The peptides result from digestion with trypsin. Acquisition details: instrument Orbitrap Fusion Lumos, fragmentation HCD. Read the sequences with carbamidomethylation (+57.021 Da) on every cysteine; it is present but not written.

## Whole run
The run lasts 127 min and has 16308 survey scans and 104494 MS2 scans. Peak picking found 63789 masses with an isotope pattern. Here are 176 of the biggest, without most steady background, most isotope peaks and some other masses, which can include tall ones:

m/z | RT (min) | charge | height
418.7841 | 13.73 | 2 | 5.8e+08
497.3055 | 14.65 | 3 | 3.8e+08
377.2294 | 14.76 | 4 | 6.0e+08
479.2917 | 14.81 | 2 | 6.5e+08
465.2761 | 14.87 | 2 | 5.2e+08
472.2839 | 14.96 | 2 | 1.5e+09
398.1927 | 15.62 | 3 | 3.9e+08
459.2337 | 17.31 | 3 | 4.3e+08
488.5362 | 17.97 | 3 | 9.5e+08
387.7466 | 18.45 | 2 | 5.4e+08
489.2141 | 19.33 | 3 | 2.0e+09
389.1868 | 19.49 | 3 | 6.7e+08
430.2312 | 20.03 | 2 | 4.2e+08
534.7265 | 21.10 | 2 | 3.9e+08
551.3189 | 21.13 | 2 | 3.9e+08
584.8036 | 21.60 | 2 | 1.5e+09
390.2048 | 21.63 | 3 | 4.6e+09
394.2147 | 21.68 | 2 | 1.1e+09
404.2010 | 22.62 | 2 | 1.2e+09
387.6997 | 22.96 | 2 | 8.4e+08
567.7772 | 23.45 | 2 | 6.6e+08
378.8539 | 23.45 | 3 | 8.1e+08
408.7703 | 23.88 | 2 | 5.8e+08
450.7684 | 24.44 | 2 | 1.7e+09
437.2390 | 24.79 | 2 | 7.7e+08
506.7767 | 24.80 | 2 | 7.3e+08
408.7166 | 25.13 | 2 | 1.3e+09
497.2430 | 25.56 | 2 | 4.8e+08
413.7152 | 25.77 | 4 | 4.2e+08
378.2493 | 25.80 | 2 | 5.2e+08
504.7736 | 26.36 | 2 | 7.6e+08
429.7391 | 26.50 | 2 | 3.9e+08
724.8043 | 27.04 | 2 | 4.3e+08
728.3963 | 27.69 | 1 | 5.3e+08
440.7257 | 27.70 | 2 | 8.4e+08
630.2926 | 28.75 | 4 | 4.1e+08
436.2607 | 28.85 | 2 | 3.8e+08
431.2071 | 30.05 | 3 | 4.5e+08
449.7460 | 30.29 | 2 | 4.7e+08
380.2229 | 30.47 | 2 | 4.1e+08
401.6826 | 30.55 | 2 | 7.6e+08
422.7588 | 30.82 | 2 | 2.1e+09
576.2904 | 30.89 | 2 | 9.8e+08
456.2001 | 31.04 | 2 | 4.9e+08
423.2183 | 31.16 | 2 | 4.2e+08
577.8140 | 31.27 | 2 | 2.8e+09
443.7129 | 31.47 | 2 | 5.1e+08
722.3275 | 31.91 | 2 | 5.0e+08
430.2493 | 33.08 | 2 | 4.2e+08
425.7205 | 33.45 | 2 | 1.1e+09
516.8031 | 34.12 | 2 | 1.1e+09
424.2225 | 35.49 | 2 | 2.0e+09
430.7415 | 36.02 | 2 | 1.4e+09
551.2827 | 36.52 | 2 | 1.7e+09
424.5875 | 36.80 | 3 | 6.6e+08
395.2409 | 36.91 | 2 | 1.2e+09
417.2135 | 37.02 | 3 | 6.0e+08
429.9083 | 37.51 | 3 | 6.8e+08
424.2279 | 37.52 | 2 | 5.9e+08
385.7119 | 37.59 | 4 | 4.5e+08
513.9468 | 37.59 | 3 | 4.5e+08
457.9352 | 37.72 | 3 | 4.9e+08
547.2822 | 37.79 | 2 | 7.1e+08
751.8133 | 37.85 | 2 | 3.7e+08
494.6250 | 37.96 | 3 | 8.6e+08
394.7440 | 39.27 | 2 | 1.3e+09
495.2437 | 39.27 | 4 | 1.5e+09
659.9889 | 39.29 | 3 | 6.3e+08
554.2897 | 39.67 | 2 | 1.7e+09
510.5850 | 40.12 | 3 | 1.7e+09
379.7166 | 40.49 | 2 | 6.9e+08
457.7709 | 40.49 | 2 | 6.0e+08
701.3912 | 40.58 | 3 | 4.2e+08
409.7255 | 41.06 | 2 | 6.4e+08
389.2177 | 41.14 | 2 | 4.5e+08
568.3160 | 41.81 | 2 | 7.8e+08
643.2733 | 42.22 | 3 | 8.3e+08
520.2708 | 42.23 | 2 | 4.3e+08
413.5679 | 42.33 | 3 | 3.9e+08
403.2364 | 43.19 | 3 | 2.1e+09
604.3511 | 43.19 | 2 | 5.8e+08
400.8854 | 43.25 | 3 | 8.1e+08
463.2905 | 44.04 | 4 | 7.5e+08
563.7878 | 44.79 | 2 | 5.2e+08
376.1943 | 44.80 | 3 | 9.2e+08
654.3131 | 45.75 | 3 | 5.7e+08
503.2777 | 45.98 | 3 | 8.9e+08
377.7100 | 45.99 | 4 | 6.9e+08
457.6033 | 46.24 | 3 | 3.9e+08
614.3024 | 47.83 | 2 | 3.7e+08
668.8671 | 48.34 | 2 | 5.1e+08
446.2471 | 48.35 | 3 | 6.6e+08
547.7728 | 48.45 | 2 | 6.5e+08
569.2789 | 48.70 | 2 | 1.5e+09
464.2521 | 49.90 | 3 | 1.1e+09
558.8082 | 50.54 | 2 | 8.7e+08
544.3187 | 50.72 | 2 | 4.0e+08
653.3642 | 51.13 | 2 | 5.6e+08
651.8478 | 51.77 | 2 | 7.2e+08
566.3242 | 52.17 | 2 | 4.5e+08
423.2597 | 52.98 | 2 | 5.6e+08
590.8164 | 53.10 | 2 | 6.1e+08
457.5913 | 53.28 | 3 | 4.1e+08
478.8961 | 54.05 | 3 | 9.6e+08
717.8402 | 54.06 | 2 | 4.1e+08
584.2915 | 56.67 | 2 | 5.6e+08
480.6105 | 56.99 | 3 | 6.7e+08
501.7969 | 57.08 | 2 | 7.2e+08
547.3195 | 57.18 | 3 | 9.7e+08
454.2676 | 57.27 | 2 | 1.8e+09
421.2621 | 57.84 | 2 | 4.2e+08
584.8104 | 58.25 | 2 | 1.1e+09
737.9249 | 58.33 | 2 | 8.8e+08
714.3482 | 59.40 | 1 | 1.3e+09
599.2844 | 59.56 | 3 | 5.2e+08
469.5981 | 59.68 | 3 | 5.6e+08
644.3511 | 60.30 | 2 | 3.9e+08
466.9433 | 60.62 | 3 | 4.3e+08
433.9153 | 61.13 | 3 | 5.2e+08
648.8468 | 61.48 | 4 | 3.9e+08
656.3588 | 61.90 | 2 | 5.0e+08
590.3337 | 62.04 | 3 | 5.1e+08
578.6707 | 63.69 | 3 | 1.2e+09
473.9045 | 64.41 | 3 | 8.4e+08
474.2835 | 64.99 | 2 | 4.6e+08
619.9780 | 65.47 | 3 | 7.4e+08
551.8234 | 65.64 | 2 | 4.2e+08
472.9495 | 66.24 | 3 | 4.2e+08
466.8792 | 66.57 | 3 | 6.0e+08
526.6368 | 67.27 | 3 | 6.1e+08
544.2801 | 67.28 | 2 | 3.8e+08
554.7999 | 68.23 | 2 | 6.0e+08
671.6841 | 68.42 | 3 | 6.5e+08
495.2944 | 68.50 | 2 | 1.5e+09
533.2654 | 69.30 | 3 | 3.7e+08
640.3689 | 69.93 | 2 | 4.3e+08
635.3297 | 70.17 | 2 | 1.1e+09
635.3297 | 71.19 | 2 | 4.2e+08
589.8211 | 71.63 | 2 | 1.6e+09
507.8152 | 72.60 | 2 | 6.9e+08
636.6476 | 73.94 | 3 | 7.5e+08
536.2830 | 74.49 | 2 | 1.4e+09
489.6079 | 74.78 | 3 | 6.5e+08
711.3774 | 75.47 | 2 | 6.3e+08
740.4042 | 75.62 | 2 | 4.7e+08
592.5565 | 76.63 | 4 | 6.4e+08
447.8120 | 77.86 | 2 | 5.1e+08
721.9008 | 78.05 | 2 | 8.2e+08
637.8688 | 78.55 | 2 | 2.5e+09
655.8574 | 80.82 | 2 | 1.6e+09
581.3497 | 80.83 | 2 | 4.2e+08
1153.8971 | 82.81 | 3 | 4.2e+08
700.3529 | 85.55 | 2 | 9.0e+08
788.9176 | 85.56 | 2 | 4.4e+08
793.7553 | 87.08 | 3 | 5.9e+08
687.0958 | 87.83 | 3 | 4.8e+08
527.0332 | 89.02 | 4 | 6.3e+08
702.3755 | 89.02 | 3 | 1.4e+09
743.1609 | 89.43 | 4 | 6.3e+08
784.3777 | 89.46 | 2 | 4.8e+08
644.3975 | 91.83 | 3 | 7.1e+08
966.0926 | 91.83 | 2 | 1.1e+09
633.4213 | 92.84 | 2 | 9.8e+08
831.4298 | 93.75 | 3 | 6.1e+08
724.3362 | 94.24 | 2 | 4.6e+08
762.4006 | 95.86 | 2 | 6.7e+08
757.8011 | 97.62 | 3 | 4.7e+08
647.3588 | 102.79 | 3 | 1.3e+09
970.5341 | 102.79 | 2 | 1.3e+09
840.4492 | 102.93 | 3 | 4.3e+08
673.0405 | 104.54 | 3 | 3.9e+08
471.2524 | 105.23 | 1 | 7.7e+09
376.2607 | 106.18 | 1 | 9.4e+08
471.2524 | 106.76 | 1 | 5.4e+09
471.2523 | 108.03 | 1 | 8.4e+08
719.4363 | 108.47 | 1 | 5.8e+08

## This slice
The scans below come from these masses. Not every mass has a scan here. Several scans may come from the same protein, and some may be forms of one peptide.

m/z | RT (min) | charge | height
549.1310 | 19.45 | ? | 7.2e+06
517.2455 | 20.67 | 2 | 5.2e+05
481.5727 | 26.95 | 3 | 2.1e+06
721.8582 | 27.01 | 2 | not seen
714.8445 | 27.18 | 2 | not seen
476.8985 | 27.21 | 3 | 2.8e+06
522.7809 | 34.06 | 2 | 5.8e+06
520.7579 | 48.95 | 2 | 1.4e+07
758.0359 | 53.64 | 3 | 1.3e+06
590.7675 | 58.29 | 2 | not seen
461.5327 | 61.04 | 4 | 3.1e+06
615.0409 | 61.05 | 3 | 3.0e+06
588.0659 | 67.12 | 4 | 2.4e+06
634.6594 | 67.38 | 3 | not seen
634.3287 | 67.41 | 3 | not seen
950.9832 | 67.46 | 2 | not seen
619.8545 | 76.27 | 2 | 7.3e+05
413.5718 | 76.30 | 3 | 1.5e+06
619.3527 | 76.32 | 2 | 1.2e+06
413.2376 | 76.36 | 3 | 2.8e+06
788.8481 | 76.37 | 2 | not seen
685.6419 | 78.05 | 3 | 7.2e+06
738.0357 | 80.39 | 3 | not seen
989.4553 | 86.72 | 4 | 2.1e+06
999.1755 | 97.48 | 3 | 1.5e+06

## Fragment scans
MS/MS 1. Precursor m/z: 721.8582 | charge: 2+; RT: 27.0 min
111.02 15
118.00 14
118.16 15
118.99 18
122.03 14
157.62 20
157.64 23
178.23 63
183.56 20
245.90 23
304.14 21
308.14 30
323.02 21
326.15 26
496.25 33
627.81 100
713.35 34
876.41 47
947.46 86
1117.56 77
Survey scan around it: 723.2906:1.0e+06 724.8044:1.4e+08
Candidate peptides:
- TSHGLANSGDSQLR (confidence 90%)
Interpreted peaks:
876.41 → y8
947.46 → y9
1117.56 → y11
627.81 → y12^2
326.15 → b3
496.25 → b5
308.14 → b3-H2O
713.35 → precursor-NH3^2

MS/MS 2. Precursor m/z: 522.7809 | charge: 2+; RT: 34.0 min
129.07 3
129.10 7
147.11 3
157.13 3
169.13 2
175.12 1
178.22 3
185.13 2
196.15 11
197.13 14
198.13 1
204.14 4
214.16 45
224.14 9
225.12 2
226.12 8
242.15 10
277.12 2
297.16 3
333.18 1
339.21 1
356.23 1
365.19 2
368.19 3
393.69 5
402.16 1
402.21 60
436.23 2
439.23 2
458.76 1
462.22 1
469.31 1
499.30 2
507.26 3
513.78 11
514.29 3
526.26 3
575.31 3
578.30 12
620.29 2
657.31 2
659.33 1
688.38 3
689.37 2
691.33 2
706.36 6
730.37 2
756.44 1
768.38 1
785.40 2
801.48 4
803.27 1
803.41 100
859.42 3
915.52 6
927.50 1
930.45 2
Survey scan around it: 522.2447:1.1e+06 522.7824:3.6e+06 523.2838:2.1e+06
Candidate peptides:
- QIPQAAASMK (confidence 99%)
Interpreted peaks:
147.11 → y1
365.19 → y3
436.23 → y4
507.26 → y5
578.30 → y6
706.36 → y7
803.41 → y8
402.21 → y8^2
458.76 → y9^2
242.15 → b2
339.21 → b3
129.10 → y1-H2O
785.40 → y8-H2O
393.69 → y8-NH3^2
224.14 → b2-H2O
225.12 → b2-NH3
214.16 → a2
513.78 → precursor-H2O^2
198.13 → PQ-CO internal
226.12 → PQ internal
297.16 → PQA internal
368.19 → PQAA internal
439.23 → PQAAA internal
526.26 → PQAAAS internal

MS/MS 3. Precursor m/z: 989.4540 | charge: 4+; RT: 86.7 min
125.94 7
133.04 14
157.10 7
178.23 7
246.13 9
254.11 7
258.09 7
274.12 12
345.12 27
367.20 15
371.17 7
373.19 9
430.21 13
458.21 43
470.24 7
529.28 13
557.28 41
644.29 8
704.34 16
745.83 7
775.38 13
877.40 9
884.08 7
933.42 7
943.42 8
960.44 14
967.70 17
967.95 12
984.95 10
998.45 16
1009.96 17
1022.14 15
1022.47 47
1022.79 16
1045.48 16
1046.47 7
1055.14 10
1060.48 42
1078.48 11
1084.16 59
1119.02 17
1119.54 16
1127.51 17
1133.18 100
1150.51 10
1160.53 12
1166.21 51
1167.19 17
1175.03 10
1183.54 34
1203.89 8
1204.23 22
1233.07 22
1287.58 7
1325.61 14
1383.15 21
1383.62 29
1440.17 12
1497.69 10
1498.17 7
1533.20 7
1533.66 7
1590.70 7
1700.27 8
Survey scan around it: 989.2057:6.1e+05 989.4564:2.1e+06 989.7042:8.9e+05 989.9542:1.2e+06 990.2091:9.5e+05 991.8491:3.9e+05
Candidate peptides:
- SPCIVFADADLDN[+0.9840]AVEFAHQGVFYHQGQCCIAASR (confidence 55%)
- SPCIVFADADLDNAVEFAHQGVFYHQGQCCIAASR with an M+1 precursor (confidence 25%)
Either deamidation, or the instrument picked a heavier isotope.
Interpreted peaks for the first candidate:
1022.47 → y9
1150.51 → y10
1287.58 → y11
644.29 → y11^2
877.40 → y15^2
1009.96 → y17^2
1045.48 → y18^2
1119.02 → y19^2
1183.54 → y20^2
1233.07 → y21^2
1383.62 → y24^2
1440.17 → y25^2
960.44 → y25^3
1497.69 → y26^2
1533.20 → y27^2
1590.70 → y28^2
1204.23 → y32^3
345.12 → b3
458.21 → b4
557.28 → b5
704.34 → b6
775.38 → b7
1175.03 → y20-NH3^2
943.42 → b9-H2O
1325.61 → b24-H2O^2
157.10 → a2
430.21 → a4
529.28 → a5
984.95 → precursor-H2O^4
246.13 → CI-CO internal
258.09 → PC internal
274.12 → CI internal
371.17 → PCI internal
373.19 → CIV internal
470.24 → PCIV internal
133.04 → C(cam) immonium

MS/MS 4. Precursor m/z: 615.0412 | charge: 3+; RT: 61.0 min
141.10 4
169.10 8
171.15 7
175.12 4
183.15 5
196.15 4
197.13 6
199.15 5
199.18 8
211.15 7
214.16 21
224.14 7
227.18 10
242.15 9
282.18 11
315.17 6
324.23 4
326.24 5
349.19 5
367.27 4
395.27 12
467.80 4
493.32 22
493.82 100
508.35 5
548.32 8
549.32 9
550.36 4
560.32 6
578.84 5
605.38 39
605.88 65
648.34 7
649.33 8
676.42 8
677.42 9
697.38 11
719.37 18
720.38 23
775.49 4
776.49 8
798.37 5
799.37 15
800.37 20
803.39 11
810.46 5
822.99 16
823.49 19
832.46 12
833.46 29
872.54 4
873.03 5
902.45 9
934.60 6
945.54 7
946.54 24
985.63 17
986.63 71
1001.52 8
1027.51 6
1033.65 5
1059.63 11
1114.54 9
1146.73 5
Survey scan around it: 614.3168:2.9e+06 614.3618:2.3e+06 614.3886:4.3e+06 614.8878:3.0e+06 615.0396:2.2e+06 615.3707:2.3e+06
Candidate peptides:
- VVAVRPAIQVLHNTGLR (confidence 90%)
Interpreted peaks:
175.12 → y1
560.32 → y5
697.38 → y6
349.19 → y6^2
810.46 → y7
822.99 → y15^2
872.54 → y16^2
199.15 → b2
934.60 → b9
467.80 → b9^2
1033.65 → b10
1146.73 → b11
605.38 → b6-NH3
676.42 → b7-NH3
171.15 → a2
823.49 → y15^2 iso1
Apparently also in the isolation window: APILIATDVASR [z=2] - b2 169.10, b3 282.18, b4 395.27, b5 508.35, y6 648.34, y7 719.37, y8 832.46, y9 945.54

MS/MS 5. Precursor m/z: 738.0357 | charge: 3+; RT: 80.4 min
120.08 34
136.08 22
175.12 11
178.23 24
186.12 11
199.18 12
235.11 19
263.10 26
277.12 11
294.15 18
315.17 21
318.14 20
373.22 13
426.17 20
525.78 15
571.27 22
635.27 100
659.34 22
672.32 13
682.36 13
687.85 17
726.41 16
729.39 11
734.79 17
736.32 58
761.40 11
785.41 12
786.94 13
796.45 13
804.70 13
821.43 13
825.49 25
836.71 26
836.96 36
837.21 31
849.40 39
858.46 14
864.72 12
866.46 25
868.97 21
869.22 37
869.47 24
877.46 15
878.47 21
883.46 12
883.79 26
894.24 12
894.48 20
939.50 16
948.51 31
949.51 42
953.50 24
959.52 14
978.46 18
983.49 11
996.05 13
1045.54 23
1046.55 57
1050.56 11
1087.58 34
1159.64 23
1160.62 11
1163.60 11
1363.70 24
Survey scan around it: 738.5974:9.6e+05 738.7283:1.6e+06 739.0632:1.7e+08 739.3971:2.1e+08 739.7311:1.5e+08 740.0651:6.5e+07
Candidate peptides:
- IKENIQVFDFELTPEDM[+15.9949]K (confidence 90%)
Interpreted peaks:
294.15 → y2
635.27 → y5
318.14 → y5^2
736.32 → y6
849.40 → y7
978.46 → y8
726.41 → b6
825.49 → b7
1087.58 → b9
1363.70 → b11
682.36 → b11^2
277.12 → y2-NH3
571.27 → y5-CH4SO
672.32 → y6-CH4SO
785.41 → y7-CH4SO
120.08 → F immonium

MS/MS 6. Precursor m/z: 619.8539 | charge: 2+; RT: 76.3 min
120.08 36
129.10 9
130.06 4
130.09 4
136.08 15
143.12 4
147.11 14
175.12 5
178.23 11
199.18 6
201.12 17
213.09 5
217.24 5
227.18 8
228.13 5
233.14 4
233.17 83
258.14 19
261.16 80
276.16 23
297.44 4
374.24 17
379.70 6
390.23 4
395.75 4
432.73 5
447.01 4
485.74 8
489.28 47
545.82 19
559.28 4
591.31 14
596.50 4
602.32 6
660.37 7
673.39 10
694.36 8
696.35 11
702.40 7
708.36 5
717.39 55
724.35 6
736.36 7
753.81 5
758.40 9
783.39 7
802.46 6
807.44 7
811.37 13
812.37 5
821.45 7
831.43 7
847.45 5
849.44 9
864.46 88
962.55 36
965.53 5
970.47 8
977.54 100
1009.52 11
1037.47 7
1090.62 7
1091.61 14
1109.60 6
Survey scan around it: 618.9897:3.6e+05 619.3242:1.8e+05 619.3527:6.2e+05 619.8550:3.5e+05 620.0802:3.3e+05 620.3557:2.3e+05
Candidate peptides:
- FLLFGLRDEK with an M+1 precursor (confidence 99%)
Interpreted peaks:
147.11 → y1
276.16 → y2
660.37 → y5
717.39 → y6
864.46 → y7
432.73 → y7^2
977.54 → y8
489.28 → y8^2
1090.62 → y9
545.82 → y9^2
261.16 → b2
374.24 → b3
962.55 → b8
1091.61 → b9
129.10 → y1-H2O
130.09 → y1-NH3
258.14 → y2-H2O
847.45 → y7-NH3
233.17 → a2
199.18 → LL-CO internal
227.18 → LL internal
120.08 → F immonium

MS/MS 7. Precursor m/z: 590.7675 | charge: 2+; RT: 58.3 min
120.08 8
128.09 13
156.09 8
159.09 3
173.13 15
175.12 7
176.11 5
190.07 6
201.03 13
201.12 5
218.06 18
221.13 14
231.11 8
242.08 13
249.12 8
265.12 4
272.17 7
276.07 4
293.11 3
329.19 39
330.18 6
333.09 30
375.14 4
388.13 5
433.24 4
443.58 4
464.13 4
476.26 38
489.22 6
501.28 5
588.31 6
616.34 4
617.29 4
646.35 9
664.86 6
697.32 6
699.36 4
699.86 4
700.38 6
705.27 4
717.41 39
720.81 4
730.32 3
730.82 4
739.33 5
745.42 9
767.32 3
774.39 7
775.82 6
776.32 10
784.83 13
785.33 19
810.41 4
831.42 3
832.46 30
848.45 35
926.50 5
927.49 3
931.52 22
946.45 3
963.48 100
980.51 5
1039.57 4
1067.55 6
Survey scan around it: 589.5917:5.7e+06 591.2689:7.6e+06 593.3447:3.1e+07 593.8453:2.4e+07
Candidate peptides:
- GCDMQLFGPR (confidence 99%)
Interpreted peaks:
175.12 → y1
272.17 → y2
329.19 → y3
476.26 → y4
717.41 → y6
848.45 → y7
963.48 → y8
218.06 → b2
333.09 → b3
464.13 → b4
705.27 → b6
700.38 → y6-NH3
831.42 → y7-NH3
946.45 → y8-NH3
190.07 → a2
276.07 → CD internal
375.14 → DMQ internal
120.08 → F immonium

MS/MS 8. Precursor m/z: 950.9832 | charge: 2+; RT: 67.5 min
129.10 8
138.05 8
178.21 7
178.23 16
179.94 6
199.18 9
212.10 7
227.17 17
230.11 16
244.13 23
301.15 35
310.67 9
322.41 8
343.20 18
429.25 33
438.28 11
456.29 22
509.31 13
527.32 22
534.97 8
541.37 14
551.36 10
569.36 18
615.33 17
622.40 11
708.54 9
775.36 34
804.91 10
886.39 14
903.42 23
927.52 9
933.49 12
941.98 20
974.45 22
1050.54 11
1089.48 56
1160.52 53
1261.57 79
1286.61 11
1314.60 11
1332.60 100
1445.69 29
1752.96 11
Candidate peptides:
- ILTQLATADAQCWKGPQ (confidence 99%)
Interpreted peaks:
244.13 → y2
301.15 → y3
429.25 → y4
615.33 → y5
775.36 → y6
903.42 → y7
974.45 → y8
1089.48 → y9
1160.52 → y10
1261.57 → y11
1332.60 → y12
1445.69 → y13
227.17 → b2
456.29 → b4
569.36 → b5
927.52 → b9
886.39 → y7-NH3
1314.60 → y12-H2O
438.28 → b4-H2O
551.36 → b5-H2O
622.40 → b6-H2O
199.18 → a2
541.37 → a5
941.98 → precursor-H2O^2
230.11 → TQ internal
343.20 → LTQ internal

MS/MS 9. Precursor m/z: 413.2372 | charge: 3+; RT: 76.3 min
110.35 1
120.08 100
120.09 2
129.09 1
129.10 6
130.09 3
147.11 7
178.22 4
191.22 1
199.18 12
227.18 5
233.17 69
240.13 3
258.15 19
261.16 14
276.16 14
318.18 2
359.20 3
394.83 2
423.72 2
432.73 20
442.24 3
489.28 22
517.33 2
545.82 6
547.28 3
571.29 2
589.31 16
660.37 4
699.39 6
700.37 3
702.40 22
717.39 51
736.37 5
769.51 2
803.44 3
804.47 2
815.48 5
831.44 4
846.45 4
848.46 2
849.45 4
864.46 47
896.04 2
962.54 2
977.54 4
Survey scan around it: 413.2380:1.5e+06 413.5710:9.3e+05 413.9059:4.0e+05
Candidate peptides:
- FLLFGLRDEK (confidence 99%)
Interpreted peaks:
147.11 → y1
276.16 → y2
547.28 → y4
660.37 → y5
717.39 → y6
359.20 → y6^2
864.46 → y7
432.73 → y7^2
977.54 → y8
489.28 → y8^2
545.82 → y9^2
261.16 → b2
962.54 → b8
129.10 → y1-H2O
130.09 → y1-NH3
258.15 → y2-H2O
699.39 → y6-H2O
700.37 → y6-NH3
846.45 → y7-H2O
423.72 → y7-H2O^2
233.17 → a2
199.18 → LL-CO internal
227.18 → LL internal
318.18 → LFG internal
120.08 → F immonium

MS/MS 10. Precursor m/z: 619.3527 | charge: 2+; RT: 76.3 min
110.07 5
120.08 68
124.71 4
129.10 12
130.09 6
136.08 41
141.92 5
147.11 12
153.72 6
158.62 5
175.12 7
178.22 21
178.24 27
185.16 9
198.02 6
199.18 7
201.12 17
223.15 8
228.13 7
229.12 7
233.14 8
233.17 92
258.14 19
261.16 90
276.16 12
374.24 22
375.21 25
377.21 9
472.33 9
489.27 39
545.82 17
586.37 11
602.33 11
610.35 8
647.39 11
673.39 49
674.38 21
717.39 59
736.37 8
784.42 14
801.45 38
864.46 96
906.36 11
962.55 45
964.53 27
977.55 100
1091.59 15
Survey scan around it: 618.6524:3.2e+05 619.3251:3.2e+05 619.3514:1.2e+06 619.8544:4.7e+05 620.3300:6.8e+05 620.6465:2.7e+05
The same neutral mass as scan 9, at another charge and at about the same time. Recurring here: that scan's b8, y1, y2, y6, y7, y8, y8^2 and y9^2.
Candidate peptides:
- FLLFGLRDEK (confidence 99%)
Interpreted peaks:
147.11 → y1
276.16 → y2
717.39 → y6
864.46 → y7
977.55 → y8
489.27 → y8^2
545.82 → y9^2
261.16 → b2
374.24 → b3
962.55 → b8
1091.59 → b9
129.10 → y1-H2O
130.09 → y1-NH3
258.14 → y2-H2O
233.17 → a2
610.35 → precursor-H2O^2
120.08 → F immonium

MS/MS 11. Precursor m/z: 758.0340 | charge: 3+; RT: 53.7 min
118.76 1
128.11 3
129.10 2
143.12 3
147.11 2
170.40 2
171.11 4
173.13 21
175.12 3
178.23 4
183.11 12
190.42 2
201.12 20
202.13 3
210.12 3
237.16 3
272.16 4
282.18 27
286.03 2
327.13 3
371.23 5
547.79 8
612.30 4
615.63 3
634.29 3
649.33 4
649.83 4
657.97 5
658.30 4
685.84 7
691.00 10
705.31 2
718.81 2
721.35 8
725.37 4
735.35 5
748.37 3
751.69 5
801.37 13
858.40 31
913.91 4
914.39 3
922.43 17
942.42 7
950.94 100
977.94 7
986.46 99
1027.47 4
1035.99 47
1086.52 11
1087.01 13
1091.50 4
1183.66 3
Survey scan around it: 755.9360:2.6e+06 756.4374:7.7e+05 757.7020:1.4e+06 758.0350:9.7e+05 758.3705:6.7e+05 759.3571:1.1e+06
Candidate peptides:
- VTVAGQNCAFEPERYSVSTR with an M+1 precursor (confidence 99%)
Interpreted peaks:
175.12 → y1
547.79 → y9^2
612.30 → y10^2
685.84 → y11^2
721.35 → y12^2
801.37 → y13^2
858.40 → y14^2
922.43 → y15^2
950.94 → y16^2
986.46 → y17^2
657.97 → y17^3
1035.99 → y18^2
691.00 → y18^3
1086.52 → y19^2
201.12 → b2
371.23 → b4
913.91 → y15-NH3^2
942.42 → y16-NH3^2
977.94 → y17-NH3^2
1027.47 → y18-NH3^2
183.11 → b2-H2O
282.18 → b3-H2O
173.13 → a2
751.69 → precursor-H2O^3
143.12 → VA-CO internal
171.11 → VA internal
272.16 → TVA internal

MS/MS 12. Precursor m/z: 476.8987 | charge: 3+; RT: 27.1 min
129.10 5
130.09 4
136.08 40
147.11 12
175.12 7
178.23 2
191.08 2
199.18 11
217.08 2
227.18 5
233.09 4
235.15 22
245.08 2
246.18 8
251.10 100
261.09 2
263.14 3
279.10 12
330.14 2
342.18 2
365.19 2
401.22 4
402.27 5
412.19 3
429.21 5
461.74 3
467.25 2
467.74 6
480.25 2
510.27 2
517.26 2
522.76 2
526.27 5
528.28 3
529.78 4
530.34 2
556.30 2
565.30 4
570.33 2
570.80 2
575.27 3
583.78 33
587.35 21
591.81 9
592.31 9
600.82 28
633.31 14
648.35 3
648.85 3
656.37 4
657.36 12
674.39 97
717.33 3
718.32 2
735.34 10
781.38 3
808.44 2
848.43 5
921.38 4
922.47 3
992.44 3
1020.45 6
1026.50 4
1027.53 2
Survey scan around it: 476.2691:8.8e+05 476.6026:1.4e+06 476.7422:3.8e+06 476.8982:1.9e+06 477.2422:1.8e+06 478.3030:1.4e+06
Candidate peptides:
- YVDENQDRYVK (confidence 99%)
Interpreted peaks:
147.11 → y1
246.18 → y2
808.44 → y6
922.47 → y7
461.74 → y7^2
526.27 → y8^2
583.78 → y9^2
633.31 → y10^2
263.14 → b2
1020.45 → b8
129.10 → y1-H2O
130.09 → y1-NH3
517.26 → y8-H2O^2
575.27 → y9-NH3^2
235.15 → a2
992.44 → a8
136.08 → Y immonium

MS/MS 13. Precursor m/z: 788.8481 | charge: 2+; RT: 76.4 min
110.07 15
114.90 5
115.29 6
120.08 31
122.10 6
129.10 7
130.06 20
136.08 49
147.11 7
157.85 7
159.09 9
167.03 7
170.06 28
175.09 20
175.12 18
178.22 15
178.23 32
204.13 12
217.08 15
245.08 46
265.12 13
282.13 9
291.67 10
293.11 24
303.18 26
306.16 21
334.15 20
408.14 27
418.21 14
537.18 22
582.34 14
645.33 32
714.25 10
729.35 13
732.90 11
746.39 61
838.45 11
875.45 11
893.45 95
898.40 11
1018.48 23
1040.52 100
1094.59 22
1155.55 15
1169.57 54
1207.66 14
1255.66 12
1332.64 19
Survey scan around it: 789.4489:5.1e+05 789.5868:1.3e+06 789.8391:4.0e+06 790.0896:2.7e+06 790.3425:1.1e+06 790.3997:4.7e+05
Candidate peptides:
- DEYEFFTNLDQR (confidence 90%)
Interpreted peaks:
175.12 → y1
303.18 → y2
418.21 → y3
645.33 → y5
746.39 → y6
893.45 → y7
1040.52 → y8
1169.57 → y9
1332.64 → y10
245.08 → b2
408.14 → b3
537.18 → b4
875.45 → y7-H2O
217.08 → a2
293.11 → EY internal
120.08 → F immonium
136.08 → Y immonium

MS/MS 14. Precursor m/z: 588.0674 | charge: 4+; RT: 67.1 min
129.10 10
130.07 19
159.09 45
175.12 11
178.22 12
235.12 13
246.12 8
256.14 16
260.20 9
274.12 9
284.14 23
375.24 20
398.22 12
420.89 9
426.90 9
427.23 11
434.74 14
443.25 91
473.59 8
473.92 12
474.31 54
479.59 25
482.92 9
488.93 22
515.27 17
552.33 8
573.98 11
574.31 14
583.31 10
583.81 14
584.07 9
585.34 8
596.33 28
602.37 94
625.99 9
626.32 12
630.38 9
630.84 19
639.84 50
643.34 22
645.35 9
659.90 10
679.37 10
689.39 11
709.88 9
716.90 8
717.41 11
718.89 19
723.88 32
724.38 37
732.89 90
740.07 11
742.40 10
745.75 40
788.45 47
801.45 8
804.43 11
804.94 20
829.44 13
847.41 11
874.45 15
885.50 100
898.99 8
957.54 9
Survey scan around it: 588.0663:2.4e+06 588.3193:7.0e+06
Candidate peptides:
- RIVGGCVSKPHSWPWQVSLR (confidence 99%)
Interpreted peaks:
175.12 → y1
375.24 → y3
474.31 → y4
602.37 → y5
788.45 → y6
885.50 → y7
443.25 → y7^2
804.43 → y13^2
643.34 → b6
742.40 → b7
829.44 → b8
957.54 → b9
596.33 → b11^2
639.84 → b12^2
426.90 → b12^3
732.89 → b13^2
488.93 → b13^3
874.45 → b15^2
583.31 → b15^3
625.99 → b16^3
585.34 → y5-NH3
434.74 → y7-NH3^2
724.38 → b7-H2O
630.84 → b12-H2O^2
723.88 → b13-H2O^2
583.81 → precursor-NH3^4
235.12 → PH internal
246.12 → SW-CO internal
256.14 → WP-CO internal
274.12 → SW internal
284.14 → WP internal
159.09 → W immonium
427.23 → b12^3 iso1
584.07 → precursor-NH3^4 iso1
626.32 → b16^3 iso1

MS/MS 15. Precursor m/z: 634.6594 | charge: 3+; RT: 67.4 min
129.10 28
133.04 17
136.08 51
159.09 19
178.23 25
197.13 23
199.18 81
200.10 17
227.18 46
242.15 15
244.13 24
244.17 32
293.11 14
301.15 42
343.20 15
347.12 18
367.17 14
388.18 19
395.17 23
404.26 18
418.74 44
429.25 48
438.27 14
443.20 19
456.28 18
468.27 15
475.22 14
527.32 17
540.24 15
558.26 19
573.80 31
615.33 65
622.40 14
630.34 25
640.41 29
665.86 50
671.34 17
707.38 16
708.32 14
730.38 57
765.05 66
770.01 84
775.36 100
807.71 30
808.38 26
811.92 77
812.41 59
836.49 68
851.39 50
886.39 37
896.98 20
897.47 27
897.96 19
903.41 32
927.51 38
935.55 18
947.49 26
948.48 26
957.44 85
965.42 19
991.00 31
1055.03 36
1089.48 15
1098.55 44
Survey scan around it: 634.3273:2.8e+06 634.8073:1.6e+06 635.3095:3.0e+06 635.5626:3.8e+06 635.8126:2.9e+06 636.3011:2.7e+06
Candidate peptides:
- ILTQLATADAQCWKGPQ with an M+1 precursor (confidence 99%)
Interpreted peaks:
244.13 → y2
301.15 → y3
429.25 → y4
615.33 → y5
775.36 → y6
388.18 → y6^2
903.41 → y7
1089.48 → y9
227.18 → b2
456.28 → b4
640.41 → b6
927.51 → b9
886.39 → y7-NH3
957.44 → y8-NH3
438.27 → b4-H2O
622.40 → b6-H2O
199.18 → a2
343.20 → LTQ internal
133.04 → C(cam) immonium
159.09 → W immonium

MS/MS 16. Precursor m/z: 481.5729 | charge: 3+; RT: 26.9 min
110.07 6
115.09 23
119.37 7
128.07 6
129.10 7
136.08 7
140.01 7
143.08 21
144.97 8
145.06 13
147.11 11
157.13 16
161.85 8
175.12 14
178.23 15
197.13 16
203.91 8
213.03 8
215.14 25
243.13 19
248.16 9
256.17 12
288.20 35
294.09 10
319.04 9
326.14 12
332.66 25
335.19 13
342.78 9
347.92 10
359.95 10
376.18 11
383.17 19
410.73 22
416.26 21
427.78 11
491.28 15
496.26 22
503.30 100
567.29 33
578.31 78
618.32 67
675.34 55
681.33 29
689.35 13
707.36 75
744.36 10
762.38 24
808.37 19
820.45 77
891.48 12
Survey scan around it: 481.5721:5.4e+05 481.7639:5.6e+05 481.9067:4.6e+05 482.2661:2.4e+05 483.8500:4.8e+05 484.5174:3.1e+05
Candidate peptides:
- TSHGLANSGDSQLR (confidence 99%)
Interpreted peaks:
175.12 → y1
288.20 → y2
416.26 → y3
503.30 → y4
618.32 → y5
675.34 → y6
762.38 → y7
326.14 → b3
383.17 → b4
496.26 → b5
567.29 → b6
681.33 → b7
744.36 → y7-H2O
332.66 → b7-NH3^2
376.18 → b8-NH3^2
808.37 → b9-NH3
145.06 → SG internal
110.07 → H immonium
Apparently also in the isolation window: AALESGVSTK [z=2] - b2 143.08, y1 147.11, y2 248.16, b3 256.17, y3 335.19, y5 491.28, y6 578.31, y7 707.36, y8 820.45, y9 891.48

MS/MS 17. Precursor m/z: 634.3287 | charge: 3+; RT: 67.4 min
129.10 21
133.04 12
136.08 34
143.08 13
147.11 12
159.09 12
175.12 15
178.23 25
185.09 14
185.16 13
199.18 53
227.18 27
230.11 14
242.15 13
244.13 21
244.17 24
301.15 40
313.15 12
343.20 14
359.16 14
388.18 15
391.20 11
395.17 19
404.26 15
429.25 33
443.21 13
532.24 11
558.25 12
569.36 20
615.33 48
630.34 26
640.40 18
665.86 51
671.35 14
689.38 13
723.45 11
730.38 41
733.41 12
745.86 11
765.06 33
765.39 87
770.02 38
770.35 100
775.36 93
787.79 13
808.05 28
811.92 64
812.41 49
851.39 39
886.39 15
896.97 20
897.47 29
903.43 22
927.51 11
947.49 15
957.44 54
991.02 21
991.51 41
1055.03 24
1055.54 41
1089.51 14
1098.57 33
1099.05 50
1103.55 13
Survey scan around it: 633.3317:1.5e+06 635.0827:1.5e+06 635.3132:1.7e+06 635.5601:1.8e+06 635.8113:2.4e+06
Same neutral mass as scan 8, at another charge and at about the same time. The peaks in common include that scan's b5, b9, y2, y3, y4, y5, y6 and y7.
Candidate peptides:
- ILTQLATADAQCWKGPQ (confidence 99%)
Interpreted peaks:
244.13 → y2
301.15 → y3
429.25 → y4
615.33 → y5
775.36 → y6
388.18 → y6^2
903.43 → y7
227.18 → b2
569.36 → b5
640.40 → b6
927.51 → b9
886.39 → y7-NH3
957.44 → y8-NH3
723.45 → b7-H2O
199.18 → a2
343.20 → LTQ internal
359.16 → ATAD internal
133.04 → C(cam) immonium
159.09 → W immonium

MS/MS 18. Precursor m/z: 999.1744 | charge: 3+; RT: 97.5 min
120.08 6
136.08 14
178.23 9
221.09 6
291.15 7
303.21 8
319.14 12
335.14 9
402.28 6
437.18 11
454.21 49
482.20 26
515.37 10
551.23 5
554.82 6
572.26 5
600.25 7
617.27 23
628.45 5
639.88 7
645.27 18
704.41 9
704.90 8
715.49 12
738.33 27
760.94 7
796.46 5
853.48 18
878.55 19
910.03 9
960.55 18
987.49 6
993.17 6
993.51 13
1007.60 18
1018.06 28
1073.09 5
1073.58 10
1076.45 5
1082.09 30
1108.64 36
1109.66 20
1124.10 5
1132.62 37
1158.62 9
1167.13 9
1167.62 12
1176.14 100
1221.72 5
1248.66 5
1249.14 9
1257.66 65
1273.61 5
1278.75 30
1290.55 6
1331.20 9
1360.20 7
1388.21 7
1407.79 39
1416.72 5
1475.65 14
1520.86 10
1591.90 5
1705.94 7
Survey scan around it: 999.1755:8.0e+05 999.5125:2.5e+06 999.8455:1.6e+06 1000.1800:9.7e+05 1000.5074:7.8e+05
Candidate peptides:
- YGGGFYSTQDTINAIEGLTEYSLLVRK (confidence 99%)
Interpreted peaks:
303.21 → y2
402.28 → y3
515.37 → y4
628.45 → y5
715.49 → y6
878.55 → y7
1007.60 → y8
1108.64 → y9
554.82 → y9^2
1221.72 → y10
1278.75 → y11
639.88 → y11^2
1407.79 → y12
704.41 → y12^2
1520.86 → y13
760.94 → y13^2
1591.90 → y14
796.46 → y14^2
1705.94 → y15
853.48 → y15^2
910.03 → y16^2
960.55 → y17^2
1018.06 → y18^2
1082.09 → y19^2
1132.62 → y20^2
1176.14 → y21^2
1257.66 → y22^2
1331.20 → y23^2
1388.21 → y25^2
1416.72 → y26^2
221.09 → b2
335.14 → b4
482.20 → b5
645.27 → b6
1076.45 → b10
1290.55 → b12
1475.65 → b14
1073.09 → y19-H2O^2
1073.58 → y19-NH3^2
1124.10 → y20-NH3^2
1167.13 → y21-H2O^2
1167.62 → y21-NH3^2
1248.66 → y22-H2O^2
1249.14 → y22-NH3^2
454.21 → a5
617.27 → a6
993.17 → precursor-H2O^3
993.51 → precursor-NH3^3
319.14 → GGGF internal
120.08 → F immonium
136.08 → Y immonium

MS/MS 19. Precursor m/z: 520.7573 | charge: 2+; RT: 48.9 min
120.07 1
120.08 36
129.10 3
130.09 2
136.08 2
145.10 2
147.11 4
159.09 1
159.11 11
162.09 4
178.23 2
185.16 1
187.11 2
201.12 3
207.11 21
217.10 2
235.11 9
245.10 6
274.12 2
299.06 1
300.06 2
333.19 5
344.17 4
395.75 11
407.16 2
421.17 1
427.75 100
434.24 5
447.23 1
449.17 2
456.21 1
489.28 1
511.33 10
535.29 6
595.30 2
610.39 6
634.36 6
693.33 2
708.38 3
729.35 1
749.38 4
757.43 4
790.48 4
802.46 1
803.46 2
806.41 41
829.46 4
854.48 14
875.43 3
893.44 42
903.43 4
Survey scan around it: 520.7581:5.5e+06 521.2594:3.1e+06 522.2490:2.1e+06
Candidate peptides:
- FSGDVTTWK (confidence 99%)
Interpreted peaks:
147.11 → y1
333.19 → y2
434.24 → y3
535.29 → y4
634.36 → y5
749.38 → y6
806.41 → y7
893.44 → y8
447.23 → y8^2
235.11 → b2
407.16 → b4
129.10 → y1-H2O
130.09 → y1-NH3
875.43 → y8-H2O
217.10 → b2-H2O
274.12 → b3-H2O
207.11 → a2
201.12 → VT internal
120.08 → F immonium
159.09 → W immonium

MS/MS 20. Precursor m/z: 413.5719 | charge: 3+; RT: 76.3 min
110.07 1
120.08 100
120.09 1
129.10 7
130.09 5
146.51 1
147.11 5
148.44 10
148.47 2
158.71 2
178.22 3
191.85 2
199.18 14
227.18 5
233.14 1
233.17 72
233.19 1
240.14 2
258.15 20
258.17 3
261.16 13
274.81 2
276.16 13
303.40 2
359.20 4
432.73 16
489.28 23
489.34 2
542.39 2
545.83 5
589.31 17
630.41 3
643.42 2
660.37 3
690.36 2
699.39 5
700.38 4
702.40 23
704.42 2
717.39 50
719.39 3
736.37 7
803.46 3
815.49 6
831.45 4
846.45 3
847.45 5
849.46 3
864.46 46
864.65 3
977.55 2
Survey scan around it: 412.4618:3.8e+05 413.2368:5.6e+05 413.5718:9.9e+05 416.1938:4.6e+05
Candidate peptides:
- FLLFGLRDEK with an M+1 precursor (confidence 99%)
Interpreted peaks:
147.11 → y1
276.16 → y2
660.37 → y5
717.39 → y6
359.20 → y6^2
864.46 → y7
432.73 → y7^2
977.55 → y8
489.28 → y8^2
545.83 → y9^2
261.16 → b2
129.10 → y1-H2O
130.09 → y1-NH3
258.15 → y2-H2O
699.39 → y6-H2O
846.45 → y7-H2O
233.17 → a2
199.18 → LL-CO internal
227.18 → LL internal
120.08 → F immonium
847.45 → y7-H2O iso1

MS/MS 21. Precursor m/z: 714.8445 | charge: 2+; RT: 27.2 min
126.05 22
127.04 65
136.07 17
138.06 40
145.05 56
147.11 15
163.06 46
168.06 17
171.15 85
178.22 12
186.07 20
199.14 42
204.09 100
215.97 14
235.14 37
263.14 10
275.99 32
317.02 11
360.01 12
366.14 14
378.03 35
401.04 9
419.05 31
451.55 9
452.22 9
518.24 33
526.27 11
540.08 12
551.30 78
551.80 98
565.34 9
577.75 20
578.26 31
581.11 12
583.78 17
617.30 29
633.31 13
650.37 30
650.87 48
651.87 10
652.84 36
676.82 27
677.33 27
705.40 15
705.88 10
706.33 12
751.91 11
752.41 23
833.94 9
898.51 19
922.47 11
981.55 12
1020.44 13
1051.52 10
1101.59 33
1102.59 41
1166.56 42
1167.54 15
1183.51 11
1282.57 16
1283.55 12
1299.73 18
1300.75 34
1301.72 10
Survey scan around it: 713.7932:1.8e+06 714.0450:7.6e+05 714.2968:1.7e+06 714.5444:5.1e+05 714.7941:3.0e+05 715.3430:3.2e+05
Same neutral mass as scan 12, at another charge and at about the same time. The peaks in common include scan 12's b2, b8, y1, y7, y8^2, y9^2 and y10^2.
Candidate peptides:
- YVDENQDRYVK (confidence 90%)
Interpreted peaks:
147.11 → y1
565.34 → y4
922.47 → y7
1051.52 → y8
526.27 → y8^2
1166.56 → y9
583.78 → y9^2
633.31 → y10^2
263.14 → b2
1020.44 → b8
1183.51 → b9
1282.57 → b10
235.14 → a2
706.33 → precursor-NH3^2
136.07 → Y immonium

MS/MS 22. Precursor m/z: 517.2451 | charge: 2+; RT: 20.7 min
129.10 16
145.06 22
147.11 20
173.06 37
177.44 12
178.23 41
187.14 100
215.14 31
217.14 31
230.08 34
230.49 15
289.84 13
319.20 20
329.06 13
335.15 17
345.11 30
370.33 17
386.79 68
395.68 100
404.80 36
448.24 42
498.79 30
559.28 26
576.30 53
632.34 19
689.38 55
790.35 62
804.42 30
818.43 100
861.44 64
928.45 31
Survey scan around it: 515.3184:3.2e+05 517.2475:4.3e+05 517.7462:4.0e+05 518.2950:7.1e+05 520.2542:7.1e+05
Candidate peptides:
- DGGDLQETAK (confidence 99%)
Interpreted peaks:
147.11 → y1
319.20 → y3
448.24 → y4
576.30 → y5
689.38 → y6
804.42 → y7
861.44 → y8
173.06 → b2
230.08 → b3
345.11 → b4
129.10 → y1-H2O
559.28 → y5-NH3
145.06 → a2

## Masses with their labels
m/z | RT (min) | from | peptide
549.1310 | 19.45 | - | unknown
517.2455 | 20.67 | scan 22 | DGGDLQETAK
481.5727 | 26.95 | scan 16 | TSHGLANSGDSQLR
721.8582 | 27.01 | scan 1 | TSHGLANSGDSQLR
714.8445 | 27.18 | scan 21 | YVDENQDRYVK
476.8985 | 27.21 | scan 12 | YVDENQDRYVK
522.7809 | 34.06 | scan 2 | QIPQAAASMK
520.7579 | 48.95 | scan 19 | FSGDVTTWK
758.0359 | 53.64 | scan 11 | VTVAGQNCAFEPERYSVSTR with an M+1 precursor
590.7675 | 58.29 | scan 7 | GCDMQLFGPR
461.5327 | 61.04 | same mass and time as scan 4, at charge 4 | VVAVRPAIQVLHNTGLR
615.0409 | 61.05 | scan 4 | VVAVRPAIQVLHNTGLR
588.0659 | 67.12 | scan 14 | RIVGGCVSKPHSWPWQVSLR
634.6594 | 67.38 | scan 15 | ILTQLATADAQCWKGPQ with an M+1 precursor
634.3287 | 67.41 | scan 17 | ILTQLATADAQCWKGPQ
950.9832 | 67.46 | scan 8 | ILTQLATADAQCWKGPQ
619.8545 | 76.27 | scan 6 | FLLFGLRDEK with an M+1 precursor
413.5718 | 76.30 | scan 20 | FLLFGLRDEK with an M+1 precursor
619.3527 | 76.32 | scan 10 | FLLFGLRDEK
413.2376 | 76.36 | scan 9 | FLLFGLRDEK
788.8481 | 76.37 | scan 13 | DEYEFFTNLDQR
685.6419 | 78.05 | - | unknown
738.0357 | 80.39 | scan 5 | IKENIQVFDFELTPEDM[+15.9949]K
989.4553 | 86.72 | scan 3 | SPCIVFADADLDN[+0.9840]AVEFAHQGVFYHQGQCCIAASR (uncertain)
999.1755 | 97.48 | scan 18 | YGGGFYSTQDTINAIEGLTEYSLLVRK